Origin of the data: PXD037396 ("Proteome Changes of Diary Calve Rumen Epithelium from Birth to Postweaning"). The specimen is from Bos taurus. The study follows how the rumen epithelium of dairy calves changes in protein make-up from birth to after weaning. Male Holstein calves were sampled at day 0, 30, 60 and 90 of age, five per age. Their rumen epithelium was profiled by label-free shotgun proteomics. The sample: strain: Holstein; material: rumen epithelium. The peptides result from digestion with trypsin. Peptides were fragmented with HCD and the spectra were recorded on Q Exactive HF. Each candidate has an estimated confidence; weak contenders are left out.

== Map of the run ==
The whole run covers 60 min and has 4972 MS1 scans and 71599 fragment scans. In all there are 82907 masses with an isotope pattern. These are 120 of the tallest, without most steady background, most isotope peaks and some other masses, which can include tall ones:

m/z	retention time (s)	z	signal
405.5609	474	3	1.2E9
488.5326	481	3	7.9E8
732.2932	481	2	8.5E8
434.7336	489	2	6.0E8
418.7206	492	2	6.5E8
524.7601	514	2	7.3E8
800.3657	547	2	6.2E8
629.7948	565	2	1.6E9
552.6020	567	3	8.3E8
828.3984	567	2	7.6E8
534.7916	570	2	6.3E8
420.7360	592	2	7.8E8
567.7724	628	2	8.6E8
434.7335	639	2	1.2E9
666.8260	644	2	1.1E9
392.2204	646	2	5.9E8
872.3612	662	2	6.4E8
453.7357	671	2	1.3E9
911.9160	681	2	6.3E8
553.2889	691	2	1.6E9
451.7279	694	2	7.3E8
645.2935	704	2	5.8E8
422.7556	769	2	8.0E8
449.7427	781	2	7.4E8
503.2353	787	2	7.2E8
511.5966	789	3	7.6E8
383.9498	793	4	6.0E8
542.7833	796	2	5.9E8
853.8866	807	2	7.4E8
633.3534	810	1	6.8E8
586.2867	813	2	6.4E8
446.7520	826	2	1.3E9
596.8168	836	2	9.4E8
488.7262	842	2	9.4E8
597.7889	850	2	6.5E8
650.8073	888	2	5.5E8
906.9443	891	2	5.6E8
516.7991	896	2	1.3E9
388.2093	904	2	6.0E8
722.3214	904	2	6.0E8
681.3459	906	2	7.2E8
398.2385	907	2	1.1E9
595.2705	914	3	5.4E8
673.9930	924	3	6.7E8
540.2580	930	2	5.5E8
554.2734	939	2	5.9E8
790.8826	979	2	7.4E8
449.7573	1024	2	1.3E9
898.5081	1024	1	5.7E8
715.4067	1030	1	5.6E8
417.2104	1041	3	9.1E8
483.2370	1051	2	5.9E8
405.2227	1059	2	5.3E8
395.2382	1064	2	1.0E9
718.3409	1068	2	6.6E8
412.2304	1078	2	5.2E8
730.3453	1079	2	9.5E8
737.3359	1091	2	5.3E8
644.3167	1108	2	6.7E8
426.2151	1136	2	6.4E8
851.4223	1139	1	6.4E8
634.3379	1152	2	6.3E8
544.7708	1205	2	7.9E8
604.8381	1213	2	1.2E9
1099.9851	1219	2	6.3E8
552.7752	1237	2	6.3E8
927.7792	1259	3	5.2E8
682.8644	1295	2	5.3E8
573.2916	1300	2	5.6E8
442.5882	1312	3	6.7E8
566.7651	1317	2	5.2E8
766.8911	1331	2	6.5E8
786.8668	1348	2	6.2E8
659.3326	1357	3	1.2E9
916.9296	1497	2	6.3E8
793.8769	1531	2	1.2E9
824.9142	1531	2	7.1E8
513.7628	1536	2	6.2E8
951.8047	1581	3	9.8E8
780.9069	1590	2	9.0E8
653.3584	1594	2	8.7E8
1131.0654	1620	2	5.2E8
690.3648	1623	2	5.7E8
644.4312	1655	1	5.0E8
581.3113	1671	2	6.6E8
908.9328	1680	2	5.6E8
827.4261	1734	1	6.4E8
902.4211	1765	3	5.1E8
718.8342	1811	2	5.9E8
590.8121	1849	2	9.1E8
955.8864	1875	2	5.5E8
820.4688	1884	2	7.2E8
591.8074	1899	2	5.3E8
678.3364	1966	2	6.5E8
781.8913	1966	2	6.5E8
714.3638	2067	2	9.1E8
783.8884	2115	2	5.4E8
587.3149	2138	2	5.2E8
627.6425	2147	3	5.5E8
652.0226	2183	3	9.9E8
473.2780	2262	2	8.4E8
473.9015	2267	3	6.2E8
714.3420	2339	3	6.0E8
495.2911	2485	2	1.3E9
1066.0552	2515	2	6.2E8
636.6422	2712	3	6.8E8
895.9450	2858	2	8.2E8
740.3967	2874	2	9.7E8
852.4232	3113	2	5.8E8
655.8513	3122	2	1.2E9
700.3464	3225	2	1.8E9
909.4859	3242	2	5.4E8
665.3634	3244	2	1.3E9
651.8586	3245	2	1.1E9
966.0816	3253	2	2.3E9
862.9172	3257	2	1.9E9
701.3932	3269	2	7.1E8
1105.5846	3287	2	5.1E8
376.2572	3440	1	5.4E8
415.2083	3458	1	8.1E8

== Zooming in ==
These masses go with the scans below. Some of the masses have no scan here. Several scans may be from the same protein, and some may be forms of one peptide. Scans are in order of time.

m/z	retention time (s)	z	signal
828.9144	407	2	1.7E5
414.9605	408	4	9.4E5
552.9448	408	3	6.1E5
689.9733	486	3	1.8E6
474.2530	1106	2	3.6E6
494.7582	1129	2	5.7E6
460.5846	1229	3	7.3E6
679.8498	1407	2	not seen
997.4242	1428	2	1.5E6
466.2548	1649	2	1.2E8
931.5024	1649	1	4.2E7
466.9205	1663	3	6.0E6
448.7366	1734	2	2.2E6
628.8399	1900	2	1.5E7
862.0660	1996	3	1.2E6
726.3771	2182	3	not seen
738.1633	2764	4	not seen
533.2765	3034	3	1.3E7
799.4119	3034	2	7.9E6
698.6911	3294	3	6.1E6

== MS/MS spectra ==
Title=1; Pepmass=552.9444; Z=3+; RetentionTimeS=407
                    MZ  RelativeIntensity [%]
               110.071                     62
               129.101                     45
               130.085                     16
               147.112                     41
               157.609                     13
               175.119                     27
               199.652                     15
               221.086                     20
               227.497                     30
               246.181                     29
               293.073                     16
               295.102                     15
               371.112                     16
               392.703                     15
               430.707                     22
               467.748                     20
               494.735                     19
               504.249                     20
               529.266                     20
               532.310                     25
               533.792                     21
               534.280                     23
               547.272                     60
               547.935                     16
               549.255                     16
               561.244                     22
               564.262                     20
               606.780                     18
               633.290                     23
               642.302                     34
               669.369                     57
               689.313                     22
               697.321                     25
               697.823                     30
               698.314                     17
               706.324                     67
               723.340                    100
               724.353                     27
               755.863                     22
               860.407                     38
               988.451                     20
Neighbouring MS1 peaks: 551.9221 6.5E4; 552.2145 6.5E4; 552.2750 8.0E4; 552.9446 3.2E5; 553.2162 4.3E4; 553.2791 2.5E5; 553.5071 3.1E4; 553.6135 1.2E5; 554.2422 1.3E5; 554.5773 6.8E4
Possible identities: {"QERPPDHQHSAQVK": 0.99}
From: Extended synaptotagmin-2 (ESYT2, A0A3Q1M4B7)
Peak labels: b6+ = 723.34 | b12++ = 706.32 | immonium H = 110.07 | p-NH3+++ = 547.27 | y6+ = 669.37 | y1-H2O+ = 129.10 | y1+ = 147.11 | b7+ = 860.41 | b11++ = 642.30 | b12-NH3++ = 697.82 | y2+ = 246.18 | y5+ = 532.31 | b12-H2O++ = 697.32 | b11-H2O++ = 633.29 | b13++ = 755.86 | b7++ = 430.71 | b8+ = 988.45 | y8++ = 467.75 | b8++ = 494.74 | b10++ = 606.78 | y1-NH3+ = 130.09

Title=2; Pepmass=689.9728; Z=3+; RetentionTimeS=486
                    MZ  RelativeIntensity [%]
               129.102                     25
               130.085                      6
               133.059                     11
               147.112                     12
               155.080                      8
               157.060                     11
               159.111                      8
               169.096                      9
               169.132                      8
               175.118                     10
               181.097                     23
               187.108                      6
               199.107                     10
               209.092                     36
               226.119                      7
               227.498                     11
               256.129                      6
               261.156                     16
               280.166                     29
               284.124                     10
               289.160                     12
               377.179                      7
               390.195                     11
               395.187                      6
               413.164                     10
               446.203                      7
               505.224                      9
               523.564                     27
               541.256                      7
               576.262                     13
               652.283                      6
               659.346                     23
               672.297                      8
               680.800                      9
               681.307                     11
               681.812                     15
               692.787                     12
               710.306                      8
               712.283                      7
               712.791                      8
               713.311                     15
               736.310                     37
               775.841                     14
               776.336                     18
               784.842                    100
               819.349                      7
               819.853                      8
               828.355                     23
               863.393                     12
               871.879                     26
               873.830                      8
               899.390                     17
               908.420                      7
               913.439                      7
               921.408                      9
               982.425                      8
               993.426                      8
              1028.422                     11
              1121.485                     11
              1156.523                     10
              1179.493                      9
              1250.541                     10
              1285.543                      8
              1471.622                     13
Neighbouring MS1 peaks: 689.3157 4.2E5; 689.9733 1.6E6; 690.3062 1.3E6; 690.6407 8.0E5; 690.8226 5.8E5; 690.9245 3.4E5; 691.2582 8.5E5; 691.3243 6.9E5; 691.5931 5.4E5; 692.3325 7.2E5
Possible identities: {"EPVSSPGEEKEGEHADENK": 0.99}
From: SDPR protein (CAVIN2, Q17QZ6)
Peak labels: y14++ = 784.84 | y13++ = 736.31 | b2-H2O+ = 209.09 | y16++ = 871.88 | y1-H2O+ = 129.10 | y15++ = 828.36 | y14-NH3++ = 776.34 | y8+ = 899.39 | y2+ = 261.16 | y6+ = 713.31 | y14-H2O++ = 775.84 | y5+ = 576.26 | y13+ = 1471.62 | y1+ = 147.11 | y9+ = 1028.42 | y3+ = 390.20 | y7-NH3++ = 413.16 | a2+ = 199.11 | PGE internal = 284.12 | y10+ = 1156.52 | VS-H2O internal = 169.10 | y17++ = 921.41 | y4+ = 505.22 | y11+ = 1285.54 | PG internal = 155.08 | y15-NH3++ = 819.85 | VS-CO internal = 159.11 | y15-H2O++ = 819.35 | PGEEK internal = 541.26 | y1-NH3+ = 130.09 | b4-H2O+ = 395.19 | VS internal = 187.11

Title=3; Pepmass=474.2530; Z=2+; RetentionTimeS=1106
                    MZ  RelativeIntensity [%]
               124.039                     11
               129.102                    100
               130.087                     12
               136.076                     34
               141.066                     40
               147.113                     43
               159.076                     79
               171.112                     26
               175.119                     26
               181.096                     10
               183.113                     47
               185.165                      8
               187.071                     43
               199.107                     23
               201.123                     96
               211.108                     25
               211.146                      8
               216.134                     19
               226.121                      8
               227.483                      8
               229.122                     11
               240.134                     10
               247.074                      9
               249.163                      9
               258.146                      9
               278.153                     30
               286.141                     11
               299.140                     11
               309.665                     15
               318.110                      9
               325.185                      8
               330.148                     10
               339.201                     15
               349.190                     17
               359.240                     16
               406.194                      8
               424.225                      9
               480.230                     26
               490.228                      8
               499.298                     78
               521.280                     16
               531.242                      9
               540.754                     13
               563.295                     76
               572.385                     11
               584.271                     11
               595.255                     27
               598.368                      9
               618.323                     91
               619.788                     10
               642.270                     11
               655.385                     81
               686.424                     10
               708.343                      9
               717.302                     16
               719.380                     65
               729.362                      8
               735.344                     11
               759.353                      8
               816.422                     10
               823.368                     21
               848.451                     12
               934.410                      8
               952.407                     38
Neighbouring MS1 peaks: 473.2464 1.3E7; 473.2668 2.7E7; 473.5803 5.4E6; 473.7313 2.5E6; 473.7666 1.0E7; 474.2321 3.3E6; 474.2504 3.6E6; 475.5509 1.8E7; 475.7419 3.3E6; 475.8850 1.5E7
Possible identities: {"EVGVGM[Oxidation]ALR": 0.99}
From: Fatty acid-binding protein 5 (FABP5, P55052)
Peak labels: a2+ = 201.12 | y7-CH4SO+ = 655.39 | y5-CH4SO+ = 499.30 | y5+ = 563.30 | y7+ = 719.38 | y1+ = 175.12 | b2-H2O+ = 211.11 | y3+ = 359.24 | b2+ = 229.12 | b3+ = 286.14 | y6-CH4SO+ = 598.37 | a3+ = 258.15 | b5-H2O+ = 424.23

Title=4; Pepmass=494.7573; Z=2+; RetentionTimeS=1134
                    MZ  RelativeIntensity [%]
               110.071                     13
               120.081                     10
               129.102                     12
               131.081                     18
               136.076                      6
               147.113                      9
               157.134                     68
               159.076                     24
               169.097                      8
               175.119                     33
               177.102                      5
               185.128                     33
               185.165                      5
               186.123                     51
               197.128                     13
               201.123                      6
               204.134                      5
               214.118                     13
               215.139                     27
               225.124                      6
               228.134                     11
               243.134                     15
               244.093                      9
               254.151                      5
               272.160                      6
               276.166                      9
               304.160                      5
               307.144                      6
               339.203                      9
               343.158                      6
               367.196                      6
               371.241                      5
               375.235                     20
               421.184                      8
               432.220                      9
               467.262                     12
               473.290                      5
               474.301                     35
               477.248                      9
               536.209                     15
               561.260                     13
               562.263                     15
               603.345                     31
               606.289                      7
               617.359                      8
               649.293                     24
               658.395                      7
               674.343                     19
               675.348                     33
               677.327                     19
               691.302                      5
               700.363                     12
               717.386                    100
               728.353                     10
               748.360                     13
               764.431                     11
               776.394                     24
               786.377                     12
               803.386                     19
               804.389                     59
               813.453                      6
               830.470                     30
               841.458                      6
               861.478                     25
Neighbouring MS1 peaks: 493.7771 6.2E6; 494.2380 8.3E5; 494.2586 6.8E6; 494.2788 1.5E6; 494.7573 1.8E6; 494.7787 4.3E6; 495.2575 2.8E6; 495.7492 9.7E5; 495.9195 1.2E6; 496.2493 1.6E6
Possible identities: {"ALELEQER via the M+1 peak": 0.80, "KGEIEQER": 0.10}
The fragments do not clearly separate these candidates.
Peak labels (top candidate): a2+ = 157.13 | y6+ isotope = 804.39 | y5+ isotope = 675.35 | y1+ = 175.12 | b2+ = 185.13 | y6+ = 803.39 | y5+ = 674.34 | y4+ isotope = 562.26 | y4+ = 561.26 | y3+ = 432.22 | y2+ = 304.16

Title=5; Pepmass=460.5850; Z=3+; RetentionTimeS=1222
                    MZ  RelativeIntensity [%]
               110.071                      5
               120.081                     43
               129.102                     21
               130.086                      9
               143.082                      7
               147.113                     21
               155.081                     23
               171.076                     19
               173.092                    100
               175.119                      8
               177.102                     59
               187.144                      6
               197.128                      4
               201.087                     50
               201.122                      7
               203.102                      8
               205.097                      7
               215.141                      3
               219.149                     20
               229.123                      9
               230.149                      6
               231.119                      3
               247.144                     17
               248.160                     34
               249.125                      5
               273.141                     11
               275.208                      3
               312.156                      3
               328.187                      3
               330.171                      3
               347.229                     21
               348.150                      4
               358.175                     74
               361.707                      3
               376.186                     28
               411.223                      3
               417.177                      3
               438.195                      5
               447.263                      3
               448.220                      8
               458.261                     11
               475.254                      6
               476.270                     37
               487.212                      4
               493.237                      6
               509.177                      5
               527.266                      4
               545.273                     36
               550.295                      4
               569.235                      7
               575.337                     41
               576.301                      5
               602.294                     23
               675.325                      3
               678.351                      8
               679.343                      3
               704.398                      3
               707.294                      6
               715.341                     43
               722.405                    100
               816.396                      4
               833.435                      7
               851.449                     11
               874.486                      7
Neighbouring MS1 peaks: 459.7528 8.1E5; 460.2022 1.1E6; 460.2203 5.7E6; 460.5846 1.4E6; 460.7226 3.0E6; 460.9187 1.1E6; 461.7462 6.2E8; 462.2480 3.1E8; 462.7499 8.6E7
Possible identities: {"TEFKDIEEIKK": 0.90}
From: Gap junction beta-2 protein (GJB2, A2VE67)
Peak labels: immonium F = 120.08 | y9++ = 575.34 | y1+ = 147.11 | y1-H2O+ = 129.10 | y1-NH3+ = 130.09 | a2+ = 203.10 | y7+ = 874.49 | y2+ = 275.21

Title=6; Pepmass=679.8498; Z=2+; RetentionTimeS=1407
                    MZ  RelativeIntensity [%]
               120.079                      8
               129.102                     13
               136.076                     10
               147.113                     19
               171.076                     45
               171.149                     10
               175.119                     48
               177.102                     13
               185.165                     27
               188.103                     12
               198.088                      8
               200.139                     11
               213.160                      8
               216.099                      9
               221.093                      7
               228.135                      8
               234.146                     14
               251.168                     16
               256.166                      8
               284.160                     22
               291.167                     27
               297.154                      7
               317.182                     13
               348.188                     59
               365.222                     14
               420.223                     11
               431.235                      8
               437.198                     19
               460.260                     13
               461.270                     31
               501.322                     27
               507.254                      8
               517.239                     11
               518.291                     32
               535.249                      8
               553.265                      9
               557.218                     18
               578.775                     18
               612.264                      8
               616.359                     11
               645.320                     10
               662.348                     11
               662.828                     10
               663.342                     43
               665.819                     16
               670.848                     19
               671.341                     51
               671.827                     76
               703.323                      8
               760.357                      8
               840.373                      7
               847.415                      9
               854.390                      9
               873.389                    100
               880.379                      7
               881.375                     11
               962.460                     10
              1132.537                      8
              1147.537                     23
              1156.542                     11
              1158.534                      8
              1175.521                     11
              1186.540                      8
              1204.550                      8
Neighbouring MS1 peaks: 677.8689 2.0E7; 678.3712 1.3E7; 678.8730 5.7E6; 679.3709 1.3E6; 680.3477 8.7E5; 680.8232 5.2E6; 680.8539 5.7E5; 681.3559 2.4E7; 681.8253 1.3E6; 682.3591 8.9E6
Possible identities: none found

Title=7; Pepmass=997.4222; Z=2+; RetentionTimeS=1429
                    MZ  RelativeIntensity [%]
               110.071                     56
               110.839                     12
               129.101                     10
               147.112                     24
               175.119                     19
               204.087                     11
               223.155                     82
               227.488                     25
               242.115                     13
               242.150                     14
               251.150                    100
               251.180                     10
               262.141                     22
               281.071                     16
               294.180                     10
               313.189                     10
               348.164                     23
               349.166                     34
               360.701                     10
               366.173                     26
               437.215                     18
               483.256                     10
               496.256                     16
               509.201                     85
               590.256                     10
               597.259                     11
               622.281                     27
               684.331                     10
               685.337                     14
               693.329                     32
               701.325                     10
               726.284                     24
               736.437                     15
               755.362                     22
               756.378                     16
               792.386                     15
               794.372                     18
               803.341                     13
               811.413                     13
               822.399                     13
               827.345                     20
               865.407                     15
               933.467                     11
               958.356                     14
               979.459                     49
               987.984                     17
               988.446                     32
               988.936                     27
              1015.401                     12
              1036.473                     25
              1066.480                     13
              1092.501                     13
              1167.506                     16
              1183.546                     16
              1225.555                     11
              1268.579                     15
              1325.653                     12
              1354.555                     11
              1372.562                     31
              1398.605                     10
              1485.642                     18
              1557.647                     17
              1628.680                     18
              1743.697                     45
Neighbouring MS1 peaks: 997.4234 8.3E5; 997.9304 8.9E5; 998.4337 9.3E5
Possible identities: {"HLDAC[Carbamidomethyl]ETMGNATAIC[Carbamidomethyl]SDK": 0.99}
From: Plasma membrane calcium-transporting ATPase 4 (ATP2B4, D3K0R6)
Peak labels: b2+ = 251.15 | y4+ = 509.20 | a2+ = 223.16 | immonium H = 110.07 | y9+ = 979.46 | y16+ = 1743.70 | y3+ = 349.17 | y6+ = 693.33 | b13+ = 1372.56 | y5+ = 622.28 | b3+ = 366.17 | y10+ = 1036.47 | y1+ = 147.11 | b6+ = 726.28 | b3-H2O+ = 348.16 | y2+ = 262.14 | b7+ = 827.35 | b14+ = 1485.64 | y7+ = 794.37 | y15+ = 1628.68 | b4+ = 437.22 | y14+ = 1557.65 | y11+ = 1167.51 | y8+ = 865.41 | y12+ = 1268.58 | b9+ = 1015.40 | b13-H2O+ = 1354.56 | y1-H2O+ = 129.10

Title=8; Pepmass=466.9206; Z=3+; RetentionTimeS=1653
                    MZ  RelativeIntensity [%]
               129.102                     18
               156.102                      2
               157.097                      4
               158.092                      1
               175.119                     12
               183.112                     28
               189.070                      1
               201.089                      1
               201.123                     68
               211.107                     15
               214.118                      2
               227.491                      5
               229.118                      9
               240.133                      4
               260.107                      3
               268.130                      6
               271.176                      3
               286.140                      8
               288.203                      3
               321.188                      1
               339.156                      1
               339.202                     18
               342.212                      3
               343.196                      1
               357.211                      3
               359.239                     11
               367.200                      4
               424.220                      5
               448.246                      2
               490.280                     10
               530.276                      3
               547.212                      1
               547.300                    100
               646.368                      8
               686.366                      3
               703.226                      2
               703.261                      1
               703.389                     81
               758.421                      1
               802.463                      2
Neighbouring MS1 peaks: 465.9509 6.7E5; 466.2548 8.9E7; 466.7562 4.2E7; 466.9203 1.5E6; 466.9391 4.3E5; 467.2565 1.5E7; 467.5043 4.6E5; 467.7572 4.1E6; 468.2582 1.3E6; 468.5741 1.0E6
Possible identities: unassigned
Several fragments fit a peptide of similar m/z: EVGVGMALR (2+, m/z 466.25): y1+ = 175.12 | b2+ = 229.12 | b3+ = 286.14 | y2+ = 288.20 | y3+ = 359.24 | y4+ = 490.28 | y5+ = 547.30 | y6+ = 646.37 | y7+ = 703.39 | y8+ = 802.46

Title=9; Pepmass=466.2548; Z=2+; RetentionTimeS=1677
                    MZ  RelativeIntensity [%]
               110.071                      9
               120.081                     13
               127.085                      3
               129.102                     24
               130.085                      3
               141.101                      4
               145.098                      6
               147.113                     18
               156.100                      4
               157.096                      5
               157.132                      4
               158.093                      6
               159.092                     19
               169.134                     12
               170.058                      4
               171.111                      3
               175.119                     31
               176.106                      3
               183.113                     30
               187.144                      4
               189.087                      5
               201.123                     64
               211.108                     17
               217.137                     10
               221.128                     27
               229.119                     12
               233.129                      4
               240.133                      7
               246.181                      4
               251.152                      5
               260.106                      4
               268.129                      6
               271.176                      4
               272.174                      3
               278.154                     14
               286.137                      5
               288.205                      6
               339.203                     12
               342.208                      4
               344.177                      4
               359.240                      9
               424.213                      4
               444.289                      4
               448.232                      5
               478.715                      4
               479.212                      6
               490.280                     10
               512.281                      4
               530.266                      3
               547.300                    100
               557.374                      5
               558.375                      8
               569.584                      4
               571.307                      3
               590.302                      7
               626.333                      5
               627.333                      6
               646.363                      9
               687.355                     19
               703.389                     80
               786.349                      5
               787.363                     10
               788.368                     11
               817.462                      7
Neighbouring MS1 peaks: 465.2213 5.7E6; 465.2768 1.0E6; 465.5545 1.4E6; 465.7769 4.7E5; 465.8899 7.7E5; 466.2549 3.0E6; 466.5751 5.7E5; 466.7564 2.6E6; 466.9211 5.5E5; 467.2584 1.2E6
Relative to scan 3, this peptide measures about 16.00 Da lighter. The peaks in common include that scan's b2+, b3+, y1+ and y3+. Moved by the same mass: that scan's y5+ to 547.30, y7+ to 703.39.
Possible identities: {"EVGVGMALR": 0.99}
From: Fatty acid-binding protein 5 (FABP5, P55052)
Peak labels: y5+ = 547.30 | y7+ = 703.39 | a2+ = 201.12 | y1+ = 175.12 | VG-CO internal = 129.10 | b2-H2O+ = 211.11 | b2+ = 229.12 | y4+ = 490.28 | y3+ = 359.24 | y6+ = 646.36 | b3-H2O+ = 268.13 | y1-NH3+ = 158.09 | y2+ = 288.21 | b3+ = 286.14 | VG internal = 157.10 | y2-NH3+ = 271.18 | b5-H2O+ = 424.21 | GMA internal = 260.11 | y3-NH3+ = 342.21

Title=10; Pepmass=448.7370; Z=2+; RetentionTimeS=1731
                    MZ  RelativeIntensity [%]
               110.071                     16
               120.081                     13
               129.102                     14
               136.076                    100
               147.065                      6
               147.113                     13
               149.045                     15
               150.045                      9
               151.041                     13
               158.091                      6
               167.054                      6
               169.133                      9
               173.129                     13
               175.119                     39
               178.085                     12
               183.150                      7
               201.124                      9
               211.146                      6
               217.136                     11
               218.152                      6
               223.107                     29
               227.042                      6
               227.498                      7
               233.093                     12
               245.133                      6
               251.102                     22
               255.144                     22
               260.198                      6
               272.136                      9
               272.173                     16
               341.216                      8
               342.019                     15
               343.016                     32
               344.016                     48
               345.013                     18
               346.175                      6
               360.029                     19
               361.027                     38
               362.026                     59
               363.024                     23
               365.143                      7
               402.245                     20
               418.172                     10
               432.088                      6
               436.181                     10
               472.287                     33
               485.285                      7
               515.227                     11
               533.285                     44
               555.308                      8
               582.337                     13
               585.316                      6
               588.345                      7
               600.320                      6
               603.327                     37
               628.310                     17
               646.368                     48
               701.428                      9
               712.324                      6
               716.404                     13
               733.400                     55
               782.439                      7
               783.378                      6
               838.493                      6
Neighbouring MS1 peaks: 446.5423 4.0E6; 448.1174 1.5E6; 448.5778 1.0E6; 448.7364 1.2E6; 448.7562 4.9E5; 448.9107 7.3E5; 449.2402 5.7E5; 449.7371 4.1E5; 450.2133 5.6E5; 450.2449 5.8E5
Possible identities: {"YSLMINR": 0.85, "YSLMLNR": 0.10}
Mass alone cannot separate the I and L versions.
From: NADH dehydrogenase [ubiquinone] 1 alpha subcomplex subunit 3 (NDUFA3, Q02371)
Peak labels (top candidate): immonium Y = 136.08 | y6+ = 733.40 | y5+ = 646.37 | y4+ = 533.29 | y1+ = 175.12 | a2+ = 223.11 | b2+ = 251.10 | y3+ = 402.25 | b2-H2O+ = 233.09 | y2-NH3+ = 272.14 | y1-NH3+ = 158.09 | b3-H2O+ = 346.18

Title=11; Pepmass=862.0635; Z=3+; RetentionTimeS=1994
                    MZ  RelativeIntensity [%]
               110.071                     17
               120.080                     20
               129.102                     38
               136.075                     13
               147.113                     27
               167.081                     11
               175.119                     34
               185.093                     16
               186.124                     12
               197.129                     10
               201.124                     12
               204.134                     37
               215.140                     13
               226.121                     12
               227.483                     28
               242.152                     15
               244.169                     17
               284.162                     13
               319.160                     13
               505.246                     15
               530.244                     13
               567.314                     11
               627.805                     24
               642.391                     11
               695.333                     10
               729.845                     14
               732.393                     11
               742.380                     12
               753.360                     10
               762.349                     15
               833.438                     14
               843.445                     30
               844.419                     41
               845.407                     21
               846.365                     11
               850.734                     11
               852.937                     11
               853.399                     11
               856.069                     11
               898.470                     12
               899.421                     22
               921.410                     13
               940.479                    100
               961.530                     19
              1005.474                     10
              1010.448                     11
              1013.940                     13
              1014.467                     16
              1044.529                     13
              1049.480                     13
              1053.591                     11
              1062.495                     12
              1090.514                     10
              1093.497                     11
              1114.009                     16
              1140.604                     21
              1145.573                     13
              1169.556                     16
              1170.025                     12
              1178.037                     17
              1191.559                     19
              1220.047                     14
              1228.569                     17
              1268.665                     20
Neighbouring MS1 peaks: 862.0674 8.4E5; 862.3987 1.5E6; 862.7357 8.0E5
Possible identities: {"KTQTVC[Carbamidomethyl]NFTDGALVQHQEWDGK and a sodium ion in place of a proton (+21.982 Da), position not fixed by the fragments": 0.40, "another sequence or form": 0.60}
From: Fatty acid-binding protein 5 (FABP5, P55052), if the peptide is right
Peak labels: y1-H2O+ = 129.10 | y2+ = 204.13 | y1+ = 147.11 | y7+ = 899.42 | immonium F = 120.08 | y21++ = 1228.57 | y20++ = 1178.04 | immonium H = 110.07 | y19++ = 1114.01 | GAL internal = 242.15 | y4+ = 505.25 | y6+ = 762.35 | b13++ = 729.85 | y21-NH3++ = 1220.05 | y17++ = 1013.94 | y3+ = 319.16 | b9-H2O+ = 1062.50 | y2-H2O+ = 186.12 | p-H2O+++ = 856.07 | y8-NH3+ = 1010.45

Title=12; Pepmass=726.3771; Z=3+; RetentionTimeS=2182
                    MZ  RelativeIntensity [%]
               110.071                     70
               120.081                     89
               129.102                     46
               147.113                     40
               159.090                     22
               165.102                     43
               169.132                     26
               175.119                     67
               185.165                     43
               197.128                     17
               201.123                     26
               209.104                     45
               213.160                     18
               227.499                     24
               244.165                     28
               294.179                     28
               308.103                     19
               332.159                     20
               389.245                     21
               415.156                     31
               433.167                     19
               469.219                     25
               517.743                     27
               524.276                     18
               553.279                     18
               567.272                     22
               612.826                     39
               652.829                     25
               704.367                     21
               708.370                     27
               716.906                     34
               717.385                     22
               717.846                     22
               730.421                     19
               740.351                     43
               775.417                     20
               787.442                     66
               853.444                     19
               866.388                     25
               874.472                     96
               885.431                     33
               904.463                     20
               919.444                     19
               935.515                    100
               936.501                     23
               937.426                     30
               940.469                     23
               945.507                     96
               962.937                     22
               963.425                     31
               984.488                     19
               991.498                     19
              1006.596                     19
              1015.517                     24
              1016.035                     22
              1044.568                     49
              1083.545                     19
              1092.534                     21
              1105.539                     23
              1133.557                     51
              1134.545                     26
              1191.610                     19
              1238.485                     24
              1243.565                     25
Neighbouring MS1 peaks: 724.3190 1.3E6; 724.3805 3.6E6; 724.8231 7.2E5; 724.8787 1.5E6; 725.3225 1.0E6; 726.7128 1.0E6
Possible identities: {"FC[Carbamidomethyl]GTFRPAPVVASGNQVTLR": 0.99}
From: Procollagen C-endopeptidase enhancer (PCOLCE, Q2HJB6)
Peak labels: y18++ = 935.52 | y9+ = 945.51 | y8+ = 874.47 | immonium F = 120.08 | y1+ = 175.12 | y7+ = 787.44 | b10+ = 1133.56 | y10+ = 1044.57 | b8+ = 937.43 | b9++ = 517.74 | b7+ = 866.39 | b8++ = 469.22 | y19++ = 1015.52 | b10++ = 567.27 | y3+ = 389.25 | b2+ = 308.10 | y6+ = 730.42

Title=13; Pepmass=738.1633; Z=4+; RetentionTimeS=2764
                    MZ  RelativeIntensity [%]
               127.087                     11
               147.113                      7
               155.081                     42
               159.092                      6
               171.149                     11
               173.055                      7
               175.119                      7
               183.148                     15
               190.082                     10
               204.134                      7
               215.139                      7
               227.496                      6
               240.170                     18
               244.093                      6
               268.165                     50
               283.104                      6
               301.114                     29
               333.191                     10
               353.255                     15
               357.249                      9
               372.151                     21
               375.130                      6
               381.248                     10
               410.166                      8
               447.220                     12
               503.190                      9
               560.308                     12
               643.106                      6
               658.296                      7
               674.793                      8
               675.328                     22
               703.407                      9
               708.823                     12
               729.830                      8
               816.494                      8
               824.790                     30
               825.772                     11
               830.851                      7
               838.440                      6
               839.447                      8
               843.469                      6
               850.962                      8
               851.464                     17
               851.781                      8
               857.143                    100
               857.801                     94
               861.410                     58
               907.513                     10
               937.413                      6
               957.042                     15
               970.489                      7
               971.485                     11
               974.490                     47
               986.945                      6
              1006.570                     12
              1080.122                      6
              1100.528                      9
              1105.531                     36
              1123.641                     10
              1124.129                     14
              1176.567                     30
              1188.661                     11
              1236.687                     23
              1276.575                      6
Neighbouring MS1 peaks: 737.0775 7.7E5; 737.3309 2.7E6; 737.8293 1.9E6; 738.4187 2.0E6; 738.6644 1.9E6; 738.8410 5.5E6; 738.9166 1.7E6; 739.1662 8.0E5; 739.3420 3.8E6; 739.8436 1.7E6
Possible identities: {"GPILPPESFVVLHRPTQHQILTNLSR": 0.99}
From: Procollagen C-endopeptidase enhancer (PCOLCE, Q2HJB6)
Peak labels: y22+++ = 857.14 | b3+ = 268.17 | b2+ = 155.08 | y21+++ = 824.79 | y21++ = 1236.69 | a3+ = 240.17 | y14++ isotope = 851.46 | a4+ = 353.26 | y16++ = 957.04 | b20++ = 1124.13 | y17++ = 1006.57 | a2+ = 127.09 | b4+ = 381.25 | y19++ = 1123.64 | y15++ = 907.51 | y6+ = 703.41 | y14++ = 850.96 | y7+ = 816.49 | y1+ = 175.12 | y18++ = 1080.12
Probable second peptide in the scan: DGQAMLWDLNEGK (2+, m/z 738.84): y1+ = 147.11 | b2+ = 173.06 | y2+ = 204.13 | b3+ = 301.11 | b4+ = 372.15 | y4+ = 447.22 | b5+ = 503.19 | y5+ = 560.31 | y6+ = 675.33 | y7+ = 861.41 | y8+ = 974.49 | y9+ = 1105.53 | y10+ = 1176.57

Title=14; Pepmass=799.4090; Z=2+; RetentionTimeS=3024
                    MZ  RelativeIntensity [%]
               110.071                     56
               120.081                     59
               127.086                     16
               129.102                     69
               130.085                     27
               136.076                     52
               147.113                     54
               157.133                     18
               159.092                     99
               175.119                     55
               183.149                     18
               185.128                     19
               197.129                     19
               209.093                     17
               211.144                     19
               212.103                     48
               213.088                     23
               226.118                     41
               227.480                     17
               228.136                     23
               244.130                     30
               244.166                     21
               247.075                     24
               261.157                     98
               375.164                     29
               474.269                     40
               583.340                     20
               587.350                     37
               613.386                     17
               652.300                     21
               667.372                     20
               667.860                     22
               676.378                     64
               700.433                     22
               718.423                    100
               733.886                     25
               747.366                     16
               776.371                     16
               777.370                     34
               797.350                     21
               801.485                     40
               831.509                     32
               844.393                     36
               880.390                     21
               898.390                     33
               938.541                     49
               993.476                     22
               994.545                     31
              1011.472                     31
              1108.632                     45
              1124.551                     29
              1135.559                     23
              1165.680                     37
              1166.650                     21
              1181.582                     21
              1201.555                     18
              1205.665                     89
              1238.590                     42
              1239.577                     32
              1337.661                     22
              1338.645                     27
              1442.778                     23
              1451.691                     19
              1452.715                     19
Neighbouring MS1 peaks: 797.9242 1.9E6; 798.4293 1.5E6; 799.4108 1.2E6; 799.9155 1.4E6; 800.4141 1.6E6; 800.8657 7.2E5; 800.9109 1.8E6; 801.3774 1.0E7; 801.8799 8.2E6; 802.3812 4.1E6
Possible identities: {"MDWGGLHTILGGVNK": 0.99}
From: Gap junction beta-2 protein (GJB2, A2VE67)
Peak labels: immonium W = 159.09 | y2+ = 261.16 | y1-H2O+ = 129.10 | y13++ = 676.38 | immonium H = 110.07 | y1+ = 147.11 | y9+ = 938.54 | y11+ = 1108.63 | b12+ = 1238.59 | y8+ = 801.49 | y5+ = 474.27 | y6+ = 587.35 | y12+ = 1165.68 | b8+ = 898.39 | b9+ = 1011.47 | y2-NH3+ = 244.13 | b10+ = 1124.55 | y1-NH3+ = 130.09 | y14++ = 733.89 | b2+ = 247.08 | GGL internal = 228.14 | b9-H2O+ = 993.48 | y13-NH3++ = 667.86 | y7+ = 700.43 | b13+ = 1337.66 | b11+ = 1181.58 | b7+ = 797.35 | b8-H2O+ = 880.39 | y13-H2O++ = 667.37 | y12++ = 583.34 | b14+ = 1451.69

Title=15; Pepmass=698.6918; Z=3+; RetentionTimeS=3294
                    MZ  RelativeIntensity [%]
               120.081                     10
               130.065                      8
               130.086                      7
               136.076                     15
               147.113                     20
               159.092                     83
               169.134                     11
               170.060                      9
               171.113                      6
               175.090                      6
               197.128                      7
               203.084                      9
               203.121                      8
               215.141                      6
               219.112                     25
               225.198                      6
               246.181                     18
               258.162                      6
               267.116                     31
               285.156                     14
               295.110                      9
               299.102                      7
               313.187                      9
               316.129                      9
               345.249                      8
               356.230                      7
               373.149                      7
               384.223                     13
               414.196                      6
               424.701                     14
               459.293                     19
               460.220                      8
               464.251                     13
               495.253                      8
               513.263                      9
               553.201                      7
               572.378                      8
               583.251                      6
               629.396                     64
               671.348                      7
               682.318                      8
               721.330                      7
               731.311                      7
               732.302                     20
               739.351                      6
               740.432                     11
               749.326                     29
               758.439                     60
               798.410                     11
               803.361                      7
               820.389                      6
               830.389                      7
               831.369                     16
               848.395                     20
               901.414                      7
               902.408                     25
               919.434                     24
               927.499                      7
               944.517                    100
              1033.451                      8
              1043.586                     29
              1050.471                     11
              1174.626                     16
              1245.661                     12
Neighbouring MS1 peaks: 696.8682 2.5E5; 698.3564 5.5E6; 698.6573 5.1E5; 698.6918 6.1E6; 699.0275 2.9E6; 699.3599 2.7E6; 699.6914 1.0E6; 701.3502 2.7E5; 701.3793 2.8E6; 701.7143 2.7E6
Possible identities: {"YMNSGPVVAMVWEGLNVVK via the M+1 peak": 0.90}
From: Nucleoside diphosphate kinase B (NME2, Q3T0Q4)
Peak labels: y8+ = 944.52 | immonium W = 159.09 | y6+ = 629.40 | y7+ = 758.44 | a2+ = 267.12 | y9+ = 1043.59 | b7+ = 749.33 | b9-NH3+ = 902.41 | b9+ = 919.43 | b8+ = 848.40 | y1+ = 147.11 | b7-NH3+ = 732.30 | y4+ = 459.29 | y2+ = 246.18 | b8-NH3+ = 831.37 | y10+ = 1174.63 | immonium Y = 136.08 | GLN internal = 285.16 | GLNV internal = 384.22 | y8-NH3++ = 464.25 | y11+ = 1245.66 | b10+ = 1050.47 | y7-H2O+ = 740.43 | PV-CO internal = 169.13 | b2+ = 295.11 | AM internal = 203.08 | WE internal = 316.13 | NVV internal = 313.19 | y5+ = 572.38 | b10-NH3+ = 1033.45 | y3+ = 345.25 | b8-H2O+ = 830.39 | b5+ = 553.20 | b7-H2O+ = 731.31 | PV internal = 197.13 | a7+ = 721.33 | b9-H2O+ = 901.41 | y8-NH3+ = 927.50 | WEG internal = 373.15 | y1-NH3+ = 130.09 | AM-CO internal = 175.09 | VA internal = 171.11 | EGLN internal = 414.20

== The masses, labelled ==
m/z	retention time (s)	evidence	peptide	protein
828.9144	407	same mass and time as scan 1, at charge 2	QERPPDHQHSAQVK	ESYT2
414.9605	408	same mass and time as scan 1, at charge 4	QERPPDHQHSAQVK	ESYT2
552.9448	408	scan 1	QERPPDHQHSAQVK	ESYT2
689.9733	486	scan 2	EPVSSPGEEKEGEHADENK	CAVIN2
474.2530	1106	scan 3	EVGVGM[Oxidation]ALR	FABP5
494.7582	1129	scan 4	ALELEQER via the M+1 peak (uncertain)	-
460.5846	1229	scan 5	TEFKDIEEIKK	GJB2
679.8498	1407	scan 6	unlabelled	-
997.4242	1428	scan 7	HLDAC[Carbamidomethyl]ETMGNATAIC[Carbamidomethyl]SDK	ATP2B4
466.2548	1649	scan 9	EVGVGMALR	FABP5
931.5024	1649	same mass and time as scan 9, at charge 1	EVGVGMALR	FABP5
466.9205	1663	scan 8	unlabelled	-
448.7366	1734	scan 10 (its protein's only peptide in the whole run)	YSLMINR	NDUFA3 (rests on one peptide)
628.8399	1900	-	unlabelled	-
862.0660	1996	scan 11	KTQTVC[Carbamidomethyl]NFTDGALVQHQEWDGK plus a sodium ion in place of a proton (+21.982 Da), site not determined (only a guess)	FABP5, if the peptide is right
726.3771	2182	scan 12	FC[Carbamidomethyl]GTFRPAPVVASGNQVTLR	PCOLCE
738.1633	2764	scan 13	GPILPPESFVVLHRPTQHQILTNLSR	PCOLCE
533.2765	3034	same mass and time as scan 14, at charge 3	MDWGGLHTILGGVNK	GJB2
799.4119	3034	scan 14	MDWGGLHTILGGVNK	GJB2
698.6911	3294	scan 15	YMNSGPVVAMVWEGLNVVK via the M+1 peak	NME2

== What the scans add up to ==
- Scans 5 and 14: 2 peptides of Gap junction beta-2 protein (GJB2, A2VE67). These scans cover residues 1-15 and 113-123 of its 226 residues.
- Scans 12 and 13: 2 peptides of Procollagen C-endopeptidase enhancer (PCOLCE, Q2HJB6). These scans cover residues 112-131 and 419-444 of its 451 residues.